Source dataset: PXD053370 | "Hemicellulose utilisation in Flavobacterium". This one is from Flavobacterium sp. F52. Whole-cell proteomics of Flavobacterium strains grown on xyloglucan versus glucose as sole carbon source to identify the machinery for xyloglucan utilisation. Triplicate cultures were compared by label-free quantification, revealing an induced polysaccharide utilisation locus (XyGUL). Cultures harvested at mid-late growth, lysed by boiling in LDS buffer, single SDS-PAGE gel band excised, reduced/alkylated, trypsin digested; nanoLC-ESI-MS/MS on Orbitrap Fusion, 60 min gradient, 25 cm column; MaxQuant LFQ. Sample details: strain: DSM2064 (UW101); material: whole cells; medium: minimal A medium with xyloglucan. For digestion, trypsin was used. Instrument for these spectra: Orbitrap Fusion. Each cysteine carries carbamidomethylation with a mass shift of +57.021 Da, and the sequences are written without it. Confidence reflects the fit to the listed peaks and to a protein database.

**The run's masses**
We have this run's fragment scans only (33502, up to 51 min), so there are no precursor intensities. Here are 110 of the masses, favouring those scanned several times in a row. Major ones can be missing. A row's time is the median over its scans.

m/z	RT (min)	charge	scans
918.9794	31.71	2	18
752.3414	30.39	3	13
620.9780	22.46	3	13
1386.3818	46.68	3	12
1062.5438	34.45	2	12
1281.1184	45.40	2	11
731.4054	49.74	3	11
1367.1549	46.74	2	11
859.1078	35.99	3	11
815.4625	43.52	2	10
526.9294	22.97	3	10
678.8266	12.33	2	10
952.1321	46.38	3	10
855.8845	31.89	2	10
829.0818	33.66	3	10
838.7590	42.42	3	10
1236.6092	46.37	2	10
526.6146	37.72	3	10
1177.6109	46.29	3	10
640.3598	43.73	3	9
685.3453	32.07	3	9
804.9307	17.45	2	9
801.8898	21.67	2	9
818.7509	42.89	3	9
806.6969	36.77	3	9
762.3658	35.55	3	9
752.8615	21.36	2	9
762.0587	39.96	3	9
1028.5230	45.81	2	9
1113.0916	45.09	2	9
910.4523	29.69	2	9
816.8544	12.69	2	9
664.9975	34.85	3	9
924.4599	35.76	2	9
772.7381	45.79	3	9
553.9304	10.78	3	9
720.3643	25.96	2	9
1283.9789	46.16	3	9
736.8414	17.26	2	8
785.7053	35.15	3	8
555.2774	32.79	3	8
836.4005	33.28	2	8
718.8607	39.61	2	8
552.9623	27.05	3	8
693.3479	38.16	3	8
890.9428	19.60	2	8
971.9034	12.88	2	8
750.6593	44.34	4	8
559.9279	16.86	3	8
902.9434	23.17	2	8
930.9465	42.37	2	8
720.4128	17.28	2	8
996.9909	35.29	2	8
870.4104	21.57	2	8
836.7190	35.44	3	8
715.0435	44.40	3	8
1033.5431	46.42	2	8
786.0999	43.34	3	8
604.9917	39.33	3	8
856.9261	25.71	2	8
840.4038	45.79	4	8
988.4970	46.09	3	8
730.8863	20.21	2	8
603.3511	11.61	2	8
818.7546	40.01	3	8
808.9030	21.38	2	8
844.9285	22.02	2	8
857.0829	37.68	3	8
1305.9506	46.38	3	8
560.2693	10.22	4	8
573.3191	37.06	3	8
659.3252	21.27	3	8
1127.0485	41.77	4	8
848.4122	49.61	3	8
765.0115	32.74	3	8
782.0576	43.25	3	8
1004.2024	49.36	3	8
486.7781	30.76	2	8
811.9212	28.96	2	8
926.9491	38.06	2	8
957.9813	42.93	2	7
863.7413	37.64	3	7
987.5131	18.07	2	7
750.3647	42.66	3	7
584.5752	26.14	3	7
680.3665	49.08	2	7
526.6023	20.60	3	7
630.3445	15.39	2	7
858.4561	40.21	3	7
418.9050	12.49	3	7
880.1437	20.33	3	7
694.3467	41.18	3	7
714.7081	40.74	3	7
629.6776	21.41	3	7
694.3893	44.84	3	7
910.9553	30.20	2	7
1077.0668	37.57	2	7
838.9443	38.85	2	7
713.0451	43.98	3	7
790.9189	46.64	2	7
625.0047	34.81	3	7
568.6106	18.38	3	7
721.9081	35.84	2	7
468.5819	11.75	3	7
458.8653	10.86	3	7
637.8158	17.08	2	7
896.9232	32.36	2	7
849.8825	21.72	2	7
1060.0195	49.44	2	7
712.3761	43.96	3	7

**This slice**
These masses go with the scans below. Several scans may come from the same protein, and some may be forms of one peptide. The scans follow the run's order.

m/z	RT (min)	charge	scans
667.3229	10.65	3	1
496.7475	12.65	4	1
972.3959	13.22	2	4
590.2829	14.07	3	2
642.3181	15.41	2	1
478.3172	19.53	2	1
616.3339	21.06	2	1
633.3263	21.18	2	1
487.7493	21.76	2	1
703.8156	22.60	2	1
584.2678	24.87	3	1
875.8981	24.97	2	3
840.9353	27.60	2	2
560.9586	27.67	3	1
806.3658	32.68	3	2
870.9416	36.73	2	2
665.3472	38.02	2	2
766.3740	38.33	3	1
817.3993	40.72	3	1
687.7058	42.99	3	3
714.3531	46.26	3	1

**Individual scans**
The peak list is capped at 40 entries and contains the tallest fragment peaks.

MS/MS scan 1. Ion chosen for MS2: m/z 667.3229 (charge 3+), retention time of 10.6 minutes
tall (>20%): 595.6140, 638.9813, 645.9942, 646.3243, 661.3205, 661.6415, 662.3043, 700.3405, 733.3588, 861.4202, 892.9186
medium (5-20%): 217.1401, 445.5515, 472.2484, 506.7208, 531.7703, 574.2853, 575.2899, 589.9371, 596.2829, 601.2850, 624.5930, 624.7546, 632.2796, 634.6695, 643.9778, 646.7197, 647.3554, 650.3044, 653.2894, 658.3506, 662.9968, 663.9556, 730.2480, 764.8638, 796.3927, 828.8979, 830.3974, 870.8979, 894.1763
Likeliest peptide: SKGAQEAHEAIRPTDM[+15.9949]SR (0.90)
Fragment ions: b5 (472.25), y9^2 (531.77), y16^3 (595.61), y10^2 (596.28), b6 (601.29), precursor-CH4SO^3 (645.99), precursor-CH4SO^3+i (646.32), precursor-H2O^3 (661.32), precursor-NH3^3 (661.64), y12^2 (700.34), y13^2 (764.86), b15^2 (796.39), y14^2 (828.90), y16^2 (892.92)

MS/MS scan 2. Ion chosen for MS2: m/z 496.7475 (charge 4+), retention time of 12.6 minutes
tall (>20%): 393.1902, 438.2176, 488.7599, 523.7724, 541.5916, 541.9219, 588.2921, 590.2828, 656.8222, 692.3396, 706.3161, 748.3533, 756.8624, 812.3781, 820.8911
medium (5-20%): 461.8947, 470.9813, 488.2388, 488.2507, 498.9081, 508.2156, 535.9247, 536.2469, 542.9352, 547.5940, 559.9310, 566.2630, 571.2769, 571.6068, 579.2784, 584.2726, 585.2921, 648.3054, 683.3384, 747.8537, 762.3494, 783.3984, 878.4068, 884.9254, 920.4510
Compared with scan 1, the neutral mass is about 15.99 Da lighter. Moved by the same mass, divided by the ion's charge: scan 1's y9^2 to 523.77, y10^2 to 588.29, y12^2 to 692.34, y13^2 to 756.86, y14^2 to 820.89.
Likeliest peptide: SKGAQEAHEAIRPTDMSR (0.85); alternatively SKGAQEAHEAIRPTDM[+15.9949]AR (0.10)
Different peptides fit this precursor.
Fragment ions (first sequence): y3 (393.19), y11^3 (438.22), y12^3 (461.89), y8^2 (488.25), y4 (508.22), y9^2 (523.77), y14^3 (547.59), y15^3 (571.28), y15^3+i (571.61), y10^2 (588.29), y16^3 (590.28), y11-NH3^2 (648.31), y11^2 (656.82), y12-H2O^2 (683.34), y12^2 (692.34), y6 (706.32), y13-H2O^2 (747.85), y13-NH3^2 (748.35), y13^2 (756.86), y14-NH3^2 (812.38), y14^2 (820.89), y16^2 (884.93)

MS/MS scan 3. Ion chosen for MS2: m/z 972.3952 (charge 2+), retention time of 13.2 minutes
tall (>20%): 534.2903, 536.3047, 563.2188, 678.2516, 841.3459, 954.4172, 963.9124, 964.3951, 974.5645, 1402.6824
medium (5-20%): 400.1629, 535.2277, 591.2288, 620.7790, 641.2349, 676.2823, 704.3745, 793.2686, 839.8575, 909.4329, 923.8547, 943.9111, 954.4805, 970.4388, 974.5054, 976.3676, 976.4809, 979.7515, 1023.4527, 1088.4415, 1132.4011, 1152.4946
Likeliest peptide: no reliable match

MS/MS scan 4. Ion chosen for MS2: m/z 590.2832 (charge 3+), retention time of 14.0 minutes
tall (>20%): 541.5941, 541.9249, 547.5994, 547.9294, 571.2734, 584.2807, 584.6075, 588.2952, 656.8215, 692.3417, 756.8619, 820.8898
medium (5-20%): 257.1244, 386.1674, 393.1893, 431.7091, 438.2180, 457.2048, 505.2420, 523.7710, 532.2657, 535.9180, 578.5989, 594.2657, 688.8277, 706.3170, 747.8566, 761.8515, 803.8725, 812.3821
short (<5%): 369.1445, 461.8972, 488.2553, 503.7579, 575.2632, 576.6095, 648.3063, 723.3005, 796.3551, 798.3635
Against scan 2, this peptide measures about 215.13 Da lighter. Recurring here: scan 2's y9^2, y10^2, y11^2, y12^2, y13^2, y14^2, y14^3 and y15^3.
Likeliest peptide: GAQEAHEAIRPTDMSR (0.85); alternatively GAQEAHEAIRPTDM[+15.9949]AR (0.10)
Different peptides fit this precursor.
Fragment ions (first sequence): b3 (257.12), b4-NH3 (369.14), b4 (386.17), y3 (393.19), y7^2 (431.71), b5 (457.20), y8^2 (488.26), y9^2 (523.77), b10^2 (532.27), y14^3 (547.60), y14^3+i (547.93), y15^3 (571.27), precursor-H2O^3 (584.28), precursor-NH3^3 (584.61), y10^2 (588.30), b6 (594.27), y11-NH3^2 (648.31), y11^2 (656.82), b13^2 (688.83), y12^2 (692.34), y6 (706.32), b7 (723.30), y13-H2O^2 (747.86), y13^2 (756.86), y14-NH3^2 (812.38), y14^2 (820.89)

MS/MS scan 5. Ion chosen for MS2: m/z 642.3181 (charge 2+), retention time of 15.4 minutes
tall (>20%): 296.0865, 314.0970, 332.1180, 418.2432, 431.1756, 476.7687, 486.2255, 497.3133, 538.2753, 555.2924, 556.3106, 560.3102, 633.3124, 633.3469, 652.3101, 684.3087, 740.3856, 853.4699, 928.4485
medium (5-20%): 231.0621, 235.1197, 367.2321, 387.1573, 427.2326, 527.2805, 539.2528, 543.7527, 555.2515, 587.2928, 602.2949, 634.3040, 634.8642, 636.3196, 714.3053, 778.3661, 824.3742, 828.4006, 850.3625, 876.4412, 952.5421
Likeliest peptide: DDTVLANHSGVR (0.99)
Fragment ions: b2 (231.06), b3-H2O (314.10), y4 (418.24), y8^2 (427.23), b4 (431.18), y9^2 (476.77), y5-NH3 (538.28), y5 (555.29), precursor-H2O^2 (633.31), y6-NH3 (652.31), y7 (740.39), y8 (853.47), y9 (952.54)

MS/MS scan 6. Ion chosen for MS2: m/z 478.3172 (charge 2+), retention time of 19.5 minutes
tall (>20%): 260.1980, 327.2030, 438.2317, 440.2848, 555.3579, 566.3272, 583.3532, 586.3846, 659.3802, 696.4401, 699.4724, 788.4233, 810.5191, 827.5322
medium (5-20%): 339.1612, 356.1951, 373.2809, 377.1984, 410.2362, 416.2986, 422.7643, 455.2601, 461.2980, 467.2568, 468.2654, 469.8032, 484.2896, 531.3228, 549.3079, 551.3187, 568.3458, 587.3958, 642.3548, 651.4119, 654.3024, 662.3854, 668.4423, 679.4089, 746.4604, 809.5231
Likeliest peptide: KQLNVLLK (0.99)
Fragment ions: y2 (260.20), int(LNV) (327.20), int(QLN) (356.20), y3 (373.28), int(LNVL) (440.28), int(QLNV) (455.26), b4-NH3 (467.26), precursor-NH3^2 (469.80), b4 (484.29), a5 (555.36), b5-NH3 (566.33), b5 (583.35), y5 (586.38), a6 (668.44), b6-NH3 (679.41), b6 (696.44), y6 (699.47), b7 (809.52), y7-NH3 (810.52), y7 (827.53)

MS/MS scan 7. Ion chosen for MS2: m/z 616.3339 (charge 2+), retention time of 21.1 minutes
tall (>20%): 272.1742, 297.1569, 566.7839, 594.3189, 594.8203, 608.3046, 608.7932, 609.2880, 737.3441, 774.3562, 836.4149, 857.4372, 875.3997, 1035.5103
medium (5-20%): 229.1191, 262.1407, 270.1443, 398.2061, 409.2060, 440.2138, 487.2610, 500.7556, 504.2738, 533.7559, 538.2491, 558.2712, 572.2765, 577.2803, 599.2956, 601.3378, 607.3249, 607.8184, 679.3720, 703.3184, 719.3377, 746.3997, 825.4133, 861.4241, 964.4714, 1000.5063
Likeliest peptide: TIRDEIEISR (0.90)
Fragment ions: y8-NH3^2 (500.76), y4 (504.27), precursor-H2O^2 (607.32), precursor-NH3^2 (607.82), y6 (746.40), b7 (857.44), y7 (861.42), y8-NH3 (1000.51)
Probably co-isolated: TPAQVQAEFDK (2+, m/z 617.31): y2 (262.14), b3 (270.14), b4 (398.21), y3 (409.21), y4 (538.25), y5 (609.29), y6 (737.34), b8 (825.41), y7 (836.41), y8 (964.47), y9 (1035.51)

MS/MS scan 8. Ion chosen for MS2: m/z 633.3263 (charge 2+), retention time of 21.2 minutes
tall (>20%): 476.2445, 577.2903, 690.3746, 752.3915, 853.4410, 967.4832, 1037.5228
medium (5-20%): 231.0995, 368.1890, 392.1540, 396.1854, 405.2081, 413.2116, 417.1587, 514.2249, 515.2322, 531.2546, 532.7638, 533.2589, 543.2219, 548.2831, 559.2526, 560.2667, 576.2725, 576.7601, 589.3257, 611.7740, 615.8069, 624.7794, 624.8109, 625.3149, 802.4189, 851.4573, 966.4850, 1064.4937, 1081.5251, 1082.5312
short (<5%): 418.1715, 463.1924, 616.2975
Likeliest peptide: LANNYITATER (0.99)
Fragment ions: int(NNY) (392.15), b4-NH3 (396.19), y3 (405.21), b4 (413.21), int(ANNY) (463.19), y4 (476.24), a5 (548.28), b5-NH3 (559.25), y5-NH3 (560.27), b5 (576.27), y5 (577.29), precursor-NH3^2 (624.81), precursor-NH3^2+i (625.31), y6 (690.37), y7 (853.44), y8 (967.48), y9-NH3 (1064.49), y9 (1081.53), y9+i (1082.53)
Probably co-isolated: TEADVYNSALGK (2+, m/z 634.31): b4 (417.16), y6 (589.33), y7 (752.39), y8 (851.46), y9 (966.49), y10 (1037.52)

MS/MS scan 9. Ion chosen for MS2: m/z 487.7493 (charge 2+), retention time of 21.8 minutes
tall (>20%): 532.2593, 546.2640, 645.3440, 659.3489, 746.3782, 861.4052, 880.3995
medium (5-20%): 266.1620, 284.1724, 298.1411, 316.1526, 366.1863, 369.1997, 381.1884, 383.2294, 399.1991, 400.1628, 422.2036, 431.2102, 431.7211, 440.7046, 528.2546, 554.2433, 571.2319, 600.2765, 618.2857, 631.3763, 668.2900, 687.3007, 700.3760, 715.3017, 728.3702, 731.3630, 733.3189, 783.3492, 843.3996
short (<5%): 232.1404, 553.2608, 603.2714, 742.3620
Likeliest peptide: IDSIFDHK (0.99)
Fragment ions: y2-H2O (266.16), y2 (284.17), b3-H2O (298.14), b3 (316.15), y3-H2O (381.19), y3 (399.20), int(FDH) (400.16), y7-H2O^2 (422.20), y7^2 (431.21), y4-H2O (528.25), y4 (546.26), y5 (659.35), y6-H2O (728.37), y6 (746.38), y7-H2O (843.40), y7 (861.41)

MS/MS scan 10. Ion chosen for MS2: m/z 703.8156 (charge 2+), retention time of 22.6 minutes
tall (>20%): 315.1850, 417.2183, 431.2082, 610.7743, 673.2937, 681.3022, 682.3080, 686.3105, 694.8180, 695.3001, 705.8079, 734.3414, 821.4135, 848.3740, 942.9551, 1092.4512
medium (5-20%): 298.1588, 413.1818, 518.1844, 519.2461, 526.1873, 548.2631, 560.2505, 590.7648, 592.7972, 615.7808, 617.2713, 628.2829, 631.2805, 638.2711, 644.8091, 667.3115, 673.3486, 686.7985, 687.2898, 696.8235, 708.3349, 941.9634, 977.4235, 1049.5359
Likeliest peptide: WKDENWMQNR (0.99)
Fragment ions: b2-NH3 (298.16), b2 (315.19), b3-NH3 (413.18), y3 (417.22), y4 (548.26), y9^2 (610.77), b5 (673.29), precursor-H2O^2 (694.82), precursor-NH3^2 (695.30), y5 (734.34), y6 (848.37), y7 (977.42), y8 (1092.45)

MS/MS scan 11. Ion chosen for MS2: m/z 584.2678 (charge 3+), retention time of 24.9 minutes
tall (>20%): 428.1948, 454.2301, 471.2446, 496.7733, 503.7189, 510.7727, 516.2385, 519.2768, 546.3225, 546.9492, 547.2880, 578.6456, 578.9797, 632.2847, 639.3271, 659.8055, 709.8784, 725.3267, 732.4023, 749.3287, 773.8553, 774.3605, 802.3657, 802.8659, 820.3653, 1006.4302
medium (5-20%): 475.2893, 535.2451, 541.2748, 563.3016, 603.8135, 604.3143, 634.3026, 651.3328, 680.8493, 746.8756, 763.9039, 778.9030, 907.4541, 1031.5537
Likeliest peptide: FGPMAQIGEADDEDKK (0.99)
Fragment ions: int(PMAQ) (428.19), y9^2 (503.72), y14^3 (516.24), y4 (519.28), y15^3 (535.25), b6 (632.28), y5 (634.30), y12^2 (659.81), y13^2 (725.33), y6 (749.33), y14^2 (773.86), y14^2+i (774.36), y15^2 (802.37), y15^2+i (802.87), y7 (820.37), y9 (1006.43)

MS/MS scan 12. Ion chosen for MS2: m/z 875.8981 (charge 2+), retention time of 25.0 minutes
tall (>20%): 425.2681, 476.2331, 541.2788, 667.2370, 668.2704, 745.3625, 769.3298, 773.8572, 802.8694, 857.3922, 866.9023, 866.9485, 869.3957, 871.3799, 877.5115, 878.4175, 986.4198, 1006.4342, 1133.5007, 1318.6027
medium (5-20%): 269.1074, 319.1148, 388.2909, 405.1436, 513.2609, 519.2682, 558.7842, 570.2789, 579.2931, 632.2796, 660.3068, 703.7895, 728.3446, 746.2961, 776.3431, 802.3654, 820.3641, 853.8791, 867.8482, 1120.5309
Same neutral mass as scan 11, in a different charge state and at about the same time. Recurring here: that scan's b6, y4, y7, y9, y14^2 and y15^2.
Likeliest peptide: FGPMAQIGEADDEDKK (0.90)
Fragment ions: y4 (519.27), int(PMAQI) (541.28), b6 (632.28), b7-NH3 (728.34), b7 (745.36), y14^2 (773.86), y15^2 (802.37), y15^2+i (802.87), y7 (820.36), precursor-H2O^2 (866.90), y9 (1006.43), y12 (1318.60)

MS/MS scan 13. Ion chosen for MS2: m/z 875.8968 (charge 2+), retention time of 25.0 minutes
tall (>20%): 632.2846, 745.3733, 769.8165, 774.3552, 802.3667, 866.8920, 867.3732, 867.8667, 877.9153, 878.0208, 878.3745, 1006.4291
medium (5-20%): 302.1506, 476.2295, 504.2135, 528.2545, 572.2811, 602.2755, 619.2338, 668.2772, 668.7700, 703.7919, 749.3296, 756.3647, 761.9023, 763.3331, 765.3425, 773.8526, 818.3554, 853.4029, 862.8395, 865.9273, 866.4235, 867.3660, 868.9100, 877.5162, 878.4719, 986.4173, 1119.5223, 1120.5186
Same neutral mass as scan 11, in a different charge state and at about the same time. Shared peaks include that scan's b6, y6, y9, y14^2 and y15^2.
Likeliest peptide: FGPMAQIGEADDEDKK (0.90)
Fragment ions: b3 (302.15), b6 (632.28), b7 (745.37), y6 (749.33), y14-NH3^2 (765.34), y14^2 (773.85), y15^2 (802.37), precursor-H2O^2 (866.89), precursor-NH3^2 (867.37), y9 (1006.43), y10 (1119.52)
Probably co-isolated: VDMASDFDDDTDIHR (2+, m/z 876.36): b5 (504.21), b6 (619.23), y6 (756.36), y8 (986.42)

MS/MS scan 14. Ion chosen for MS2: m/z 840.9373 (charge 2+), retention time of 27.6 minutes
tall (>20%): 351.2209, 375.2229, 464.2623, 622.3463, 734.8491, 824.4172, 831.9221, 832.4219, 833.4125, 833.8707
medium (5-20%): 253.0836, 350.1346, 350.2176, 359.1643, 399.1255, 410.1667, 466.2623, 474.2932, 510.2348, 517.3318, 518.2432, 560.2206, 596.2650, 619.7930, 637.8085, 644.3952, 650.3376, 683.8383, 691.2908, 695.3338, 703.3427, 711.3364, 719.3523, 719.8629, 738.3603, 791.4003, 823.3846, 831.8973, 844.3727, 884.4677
Likeliest peptide: VIHNWEEEGIVVEK (0.45); alternatively VLHNWEEEGIVVEK (0.45)
The sequence fits with Ile and with Leu.
Fragment ions (first sequence): b3 (350.22), y3 (375.22), b4 (464.26), y4 (474.29), b8-H2O^2 (510.23), a5 (622.35), y6 (644.40), b5 (650.34), y12^2 (734.85), y13^2 (791.40), precursor-H2O^2 (831.92), precursor-NH3^2 (832.42), y8-H2O (884.47)

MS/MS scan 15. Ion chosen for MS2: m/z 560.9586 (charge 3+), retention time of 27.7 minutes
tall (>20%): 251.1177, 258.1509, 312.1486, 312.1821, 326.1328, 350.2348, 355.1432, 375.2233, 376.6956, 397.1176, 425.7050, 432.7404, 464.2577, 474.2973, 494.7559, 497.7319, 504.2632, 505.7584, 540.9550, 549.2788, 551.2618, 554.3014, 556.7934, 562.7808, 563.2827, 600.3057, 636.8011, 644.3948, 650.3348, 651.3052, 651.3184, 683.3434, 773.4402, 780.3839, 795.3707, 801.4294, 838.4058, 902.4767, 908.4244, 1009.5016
Likeliest peptide: VIHNWEEEGIVVEK (0.50); alternatively VLHNWEEEGIVVEK (0.50)
The sequence fits with Ile and with Leu.
Fragment ions (first sequence): y3 (375.22), b4 (464.26), y4 (474.30), y10-H2O^2 (600.31), y6 (644.39), b5 (650.33), y7 (773.44), y8 (902.48), b7 (908.42)

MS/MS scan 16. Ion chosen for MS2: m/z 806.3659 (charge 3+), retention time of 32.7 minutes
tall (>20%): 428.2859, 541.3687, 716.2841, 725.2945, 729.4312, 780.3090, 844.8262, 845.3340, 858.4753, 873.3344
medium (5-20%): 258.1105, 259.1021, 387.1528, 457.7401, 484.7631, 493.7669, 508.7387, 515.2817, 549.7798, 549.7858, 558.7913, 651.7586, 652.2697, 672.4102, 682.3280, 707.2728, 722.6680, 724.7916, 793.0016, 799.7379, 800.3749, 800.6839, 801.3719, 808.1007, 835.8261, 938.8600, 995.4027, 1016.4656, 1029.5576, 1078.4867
Likeliest peptide: VYLEGHDDDEEEQEGMLPALK (0.90)
Fragment ions: int(EEQ) (387.15), y4 (428.29), y9-H2O^2 (484.76), y9^2 (493.77), y5 (541.37), y10-NH3^2 (549.78), b11^2 (651.76), y6 (672.41), b12-H2O^2 (707.27), b12^2 (716.28), y7 (729.43), b13^2 (780.31), precursor-NH3^3 (800.68), b14-H2O^2 (835.83), b14^2 (844.83), b14^2+i (845.33), y8 (858.48), b15^2 (873.33), b16^2 (938.86), b17^2 (995.40)

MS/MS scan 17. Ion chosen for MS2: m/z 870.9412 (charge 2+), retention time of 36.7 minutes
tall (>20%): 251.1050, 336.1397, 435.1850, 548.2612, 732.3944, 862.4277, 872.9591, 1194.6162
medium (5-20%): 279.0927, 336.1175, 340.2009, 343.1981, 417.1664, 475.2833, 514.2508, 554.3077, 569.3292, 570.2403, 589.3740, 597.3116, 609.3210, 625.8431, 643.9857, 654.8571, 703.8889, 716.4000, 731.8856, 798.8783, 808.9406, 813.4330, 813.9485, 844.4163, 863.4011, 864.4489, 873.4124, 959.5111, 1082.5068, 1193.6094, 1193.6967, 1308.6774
Likeliest peptide: DYGVISFDKGEEIIR (0.99)
Fragment ions: a2 (251.11), b2 (279.09), b3 (336.12), b4-H2O (417.17), b4 (435.19), b5 (548.26), y10^2 (597.31), y6 (716.40), y13^2 (731.89), y14^2 (813.43), precursor-NH3^2 (862.43), y8 (959.51), b10 (1082.51), y10 (1193.61)

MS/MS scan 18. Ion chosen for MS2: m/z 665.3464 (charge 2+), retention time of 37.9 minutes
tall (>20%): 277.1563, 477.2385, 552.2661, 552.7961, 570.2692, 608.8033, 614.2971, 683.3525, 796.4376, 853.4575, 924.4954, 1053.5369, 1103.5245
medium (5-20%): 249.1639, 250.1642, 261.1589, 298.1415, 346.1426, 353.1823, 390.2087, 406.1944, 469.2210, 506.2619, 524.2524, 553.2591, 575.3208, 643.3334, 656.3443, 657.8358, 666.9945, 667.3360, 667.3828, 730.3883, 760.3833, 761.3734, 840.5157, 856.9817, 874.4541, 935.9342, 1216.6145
Likeliest peptide: LYEAGLITYMR (0.99)
Fragment ions: b2 (277.16), y6-NH3^2 (390.21), b3 (406.19), y3 (469.22), b4 (477.24), y4 (570.27), y10^2 (608.80), precursor-H2O^2 (656.34), y5 (683.35), y6 (796.44), y7 (853.46), y8 (924.50), y9 (1053.54)

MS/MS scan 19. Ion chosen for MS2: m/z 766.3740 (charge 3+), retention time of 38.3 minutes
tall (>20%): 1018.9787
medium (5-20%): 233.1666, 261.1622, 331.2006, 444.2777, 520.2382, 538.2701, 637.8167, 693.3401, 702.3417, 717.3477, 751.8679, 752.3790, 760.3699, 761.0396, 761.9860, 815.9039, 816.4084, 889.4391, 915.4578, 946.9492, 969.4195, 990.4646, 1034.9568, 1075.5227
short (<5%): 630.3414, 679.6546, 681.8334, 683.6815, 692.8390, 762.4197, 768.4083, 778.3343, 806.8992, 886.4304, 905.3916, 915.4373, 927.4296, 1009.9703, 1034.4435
Likeliest peptide: FLGSDFQVESSYGHIADLPSK (0.99)
Fragment ions: a2 (233.17), b2 (261.16), y3 (331.20), y4 (444.28), b5 (520.24), y6 (630.34), y12^2 (637.82), y19^3 (679.65), y13-H2O^2 (693.34), y13^2 (702.34), y20^3 (717.35), y14^2 (751.87), precursor-H2O^3 (760.37), b7-NH3 (778.33), y15-H2O^2 (806.90), y15^2 (815.90), y15^2+i (816.41), y16^2 (889.44), b17^2 (927.43), y17^2 (946.95), y18^2 (990.46), y19-H2O^2 (1009.97), y19^2 (1018.98), y20^2 (1075.52)

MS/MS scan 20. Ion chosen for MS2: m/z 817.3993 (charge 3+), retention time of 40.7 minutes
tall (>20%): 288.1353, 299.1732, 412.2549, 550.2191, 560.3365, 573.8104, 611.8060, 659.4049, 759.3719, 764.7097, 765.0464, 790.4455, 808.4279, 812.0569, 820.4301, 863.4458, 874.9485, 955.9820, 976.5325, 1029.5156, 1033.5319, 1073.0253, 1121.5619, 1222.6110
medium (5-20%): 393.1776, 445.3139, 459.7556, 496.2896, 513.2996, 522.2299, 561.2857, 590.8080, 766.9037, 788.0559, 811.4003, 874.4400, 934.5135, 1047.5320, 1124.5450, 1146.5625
Likeliest peptide: ASFSFYNTKEEIDQMVDAVKK (0.99)
Fragment ions: b3-H2O (288.14), b4 (393.18), y4 (445.31), y8^2 (459.76), b5-H2O (522.23), y5 (560.34), y10^2 (573.81), y6 (659.40), y19^3 (764.71), y19^3+i (765.05), y13^2 (766.90), y7 (790.45), y14-H2O^2 (808.43), precursor-H2O^3 (811.40), y15^2 (874.44), y15^2+i (874.95), y16^2 (955.98), y17^2 (1029.52), y9 (1033.53), y18^2 (1073.03), y19^2 (1146.56)
Probably co-isolated: QGIITPEMEYIAIR (2+, m/z 817.43): b4 (412.25), b5 (513.30), y9 (1121.56), y10 (1222.61)

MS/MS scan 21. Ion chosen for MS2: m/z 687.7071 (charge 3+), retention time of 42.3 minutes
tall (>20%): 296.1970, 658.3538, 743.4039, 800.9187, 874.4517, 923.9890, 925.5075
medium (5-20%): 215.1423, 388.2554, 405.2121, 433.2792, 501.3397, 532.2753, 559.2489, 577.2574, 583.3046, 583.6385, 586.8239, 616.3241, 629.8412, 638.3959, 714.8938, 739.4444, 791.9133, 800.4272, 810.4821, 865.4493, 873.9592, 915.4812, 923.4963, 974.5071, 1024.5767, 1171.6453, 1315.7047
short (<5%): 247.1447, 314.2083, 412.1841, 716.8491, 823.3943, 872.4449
Likeliest peptide: unassigned
Several fragments fit a peptide of similar m/z: ITVFNGLGSFVDATHIAVAK (3+, m/z 687.37): b3 (314.21), y4 (388.26), y5 (501.34), y6 (638.40), y7 (739.44), y8 (810.48), y9 (925.51), y10 (1024.58), y11 (1171.65), y13 (1315.70)

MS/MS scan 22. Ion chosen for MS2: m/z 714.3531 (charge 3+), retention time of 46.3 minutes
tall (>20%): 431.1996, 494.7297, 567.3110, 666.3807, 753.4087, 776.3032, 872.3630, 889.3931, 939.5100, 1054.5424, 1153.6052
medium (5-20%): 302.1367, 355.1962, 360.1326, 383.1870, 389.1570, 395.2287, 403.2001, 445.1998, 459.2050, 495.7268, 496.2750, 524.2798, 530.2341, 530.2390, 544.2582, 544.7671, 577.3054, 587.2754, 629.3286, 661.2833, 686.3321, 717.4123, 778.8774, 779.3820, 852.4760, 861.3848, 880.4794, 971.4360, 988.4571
Likeliest peptide: MNNVAMDIVVDSVSVATTFK (0.99)
Fragment ions: b3 (360.13), y3 (395.23), b4 (459.21), y4 (496.28), b5 (530.24), y5 (567.31), y11^2 (577.31), b6 (661.28), y6 (666.38), y7 (753.41), b7 (776.30), y8 (852.48), b8-NH3 (872.36), b8 (889.39), y9 (939.51), b9-NH3 (971.44), b9 (988.46), y10 (1054.54), y11 (1153.61)

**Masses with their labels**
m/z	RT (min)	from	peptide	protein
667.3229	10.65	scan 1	SKGAQEAHEAIRPTDM[+15.9949]SR	a variant or close relative of topA
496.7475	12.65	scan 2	SKGAQEAHEAIRPTDMSR	a variant or close relative of topA
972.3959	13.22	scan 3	unknown	-
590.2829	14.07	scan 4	GAQEAHEAIRPTDMSR	topA
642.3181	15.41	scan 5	DDTVLANHSGVR	-
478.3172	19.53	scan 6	KQLNVLLK	-
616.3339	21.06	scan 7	TIRDEIEISR	-
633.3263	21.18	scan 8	LANNYITATER	topA
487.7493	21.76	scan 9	IDSIFDHK	-
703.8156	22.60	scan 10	WKDENWMQNR	-
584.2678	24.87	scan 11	FGPMAQIGEADDEDKK	topA
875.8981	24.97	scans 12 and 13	FGPMAQIGEADDEDKK	topA
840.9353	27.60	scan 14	VIHNWEEEGIVVEK (I or L uncertain)	topA
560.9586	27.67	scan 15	VIHNWEEEGIVVEK (I or L uncertain)	topA
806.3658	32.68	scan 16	VYLEGHDDDEEEQEGMLPALK	topA
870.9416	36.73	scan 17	DYGVISFDKGEEIIR	-
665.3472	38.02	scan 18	LYEAGLITYMR	topA
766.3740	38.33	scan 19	FLGSDFQVESSYGHIADLPSK	topA
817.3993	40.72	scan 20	ASFSFYNTKEEIDQMVDAVKK	-
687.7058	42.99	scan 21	unknown	-
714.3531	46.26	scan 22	MNNVAMDIVVDSVSVATTFK	-

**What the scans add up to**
- Scans 1, 2, 4, 8, 11, 12, 13, 14, 15, 16, 18 and 19: 8 peptides of DNA topoisomerase 1 (topA, A0A444W1P6, Flavobacterium anhuiense) or of its close relatives.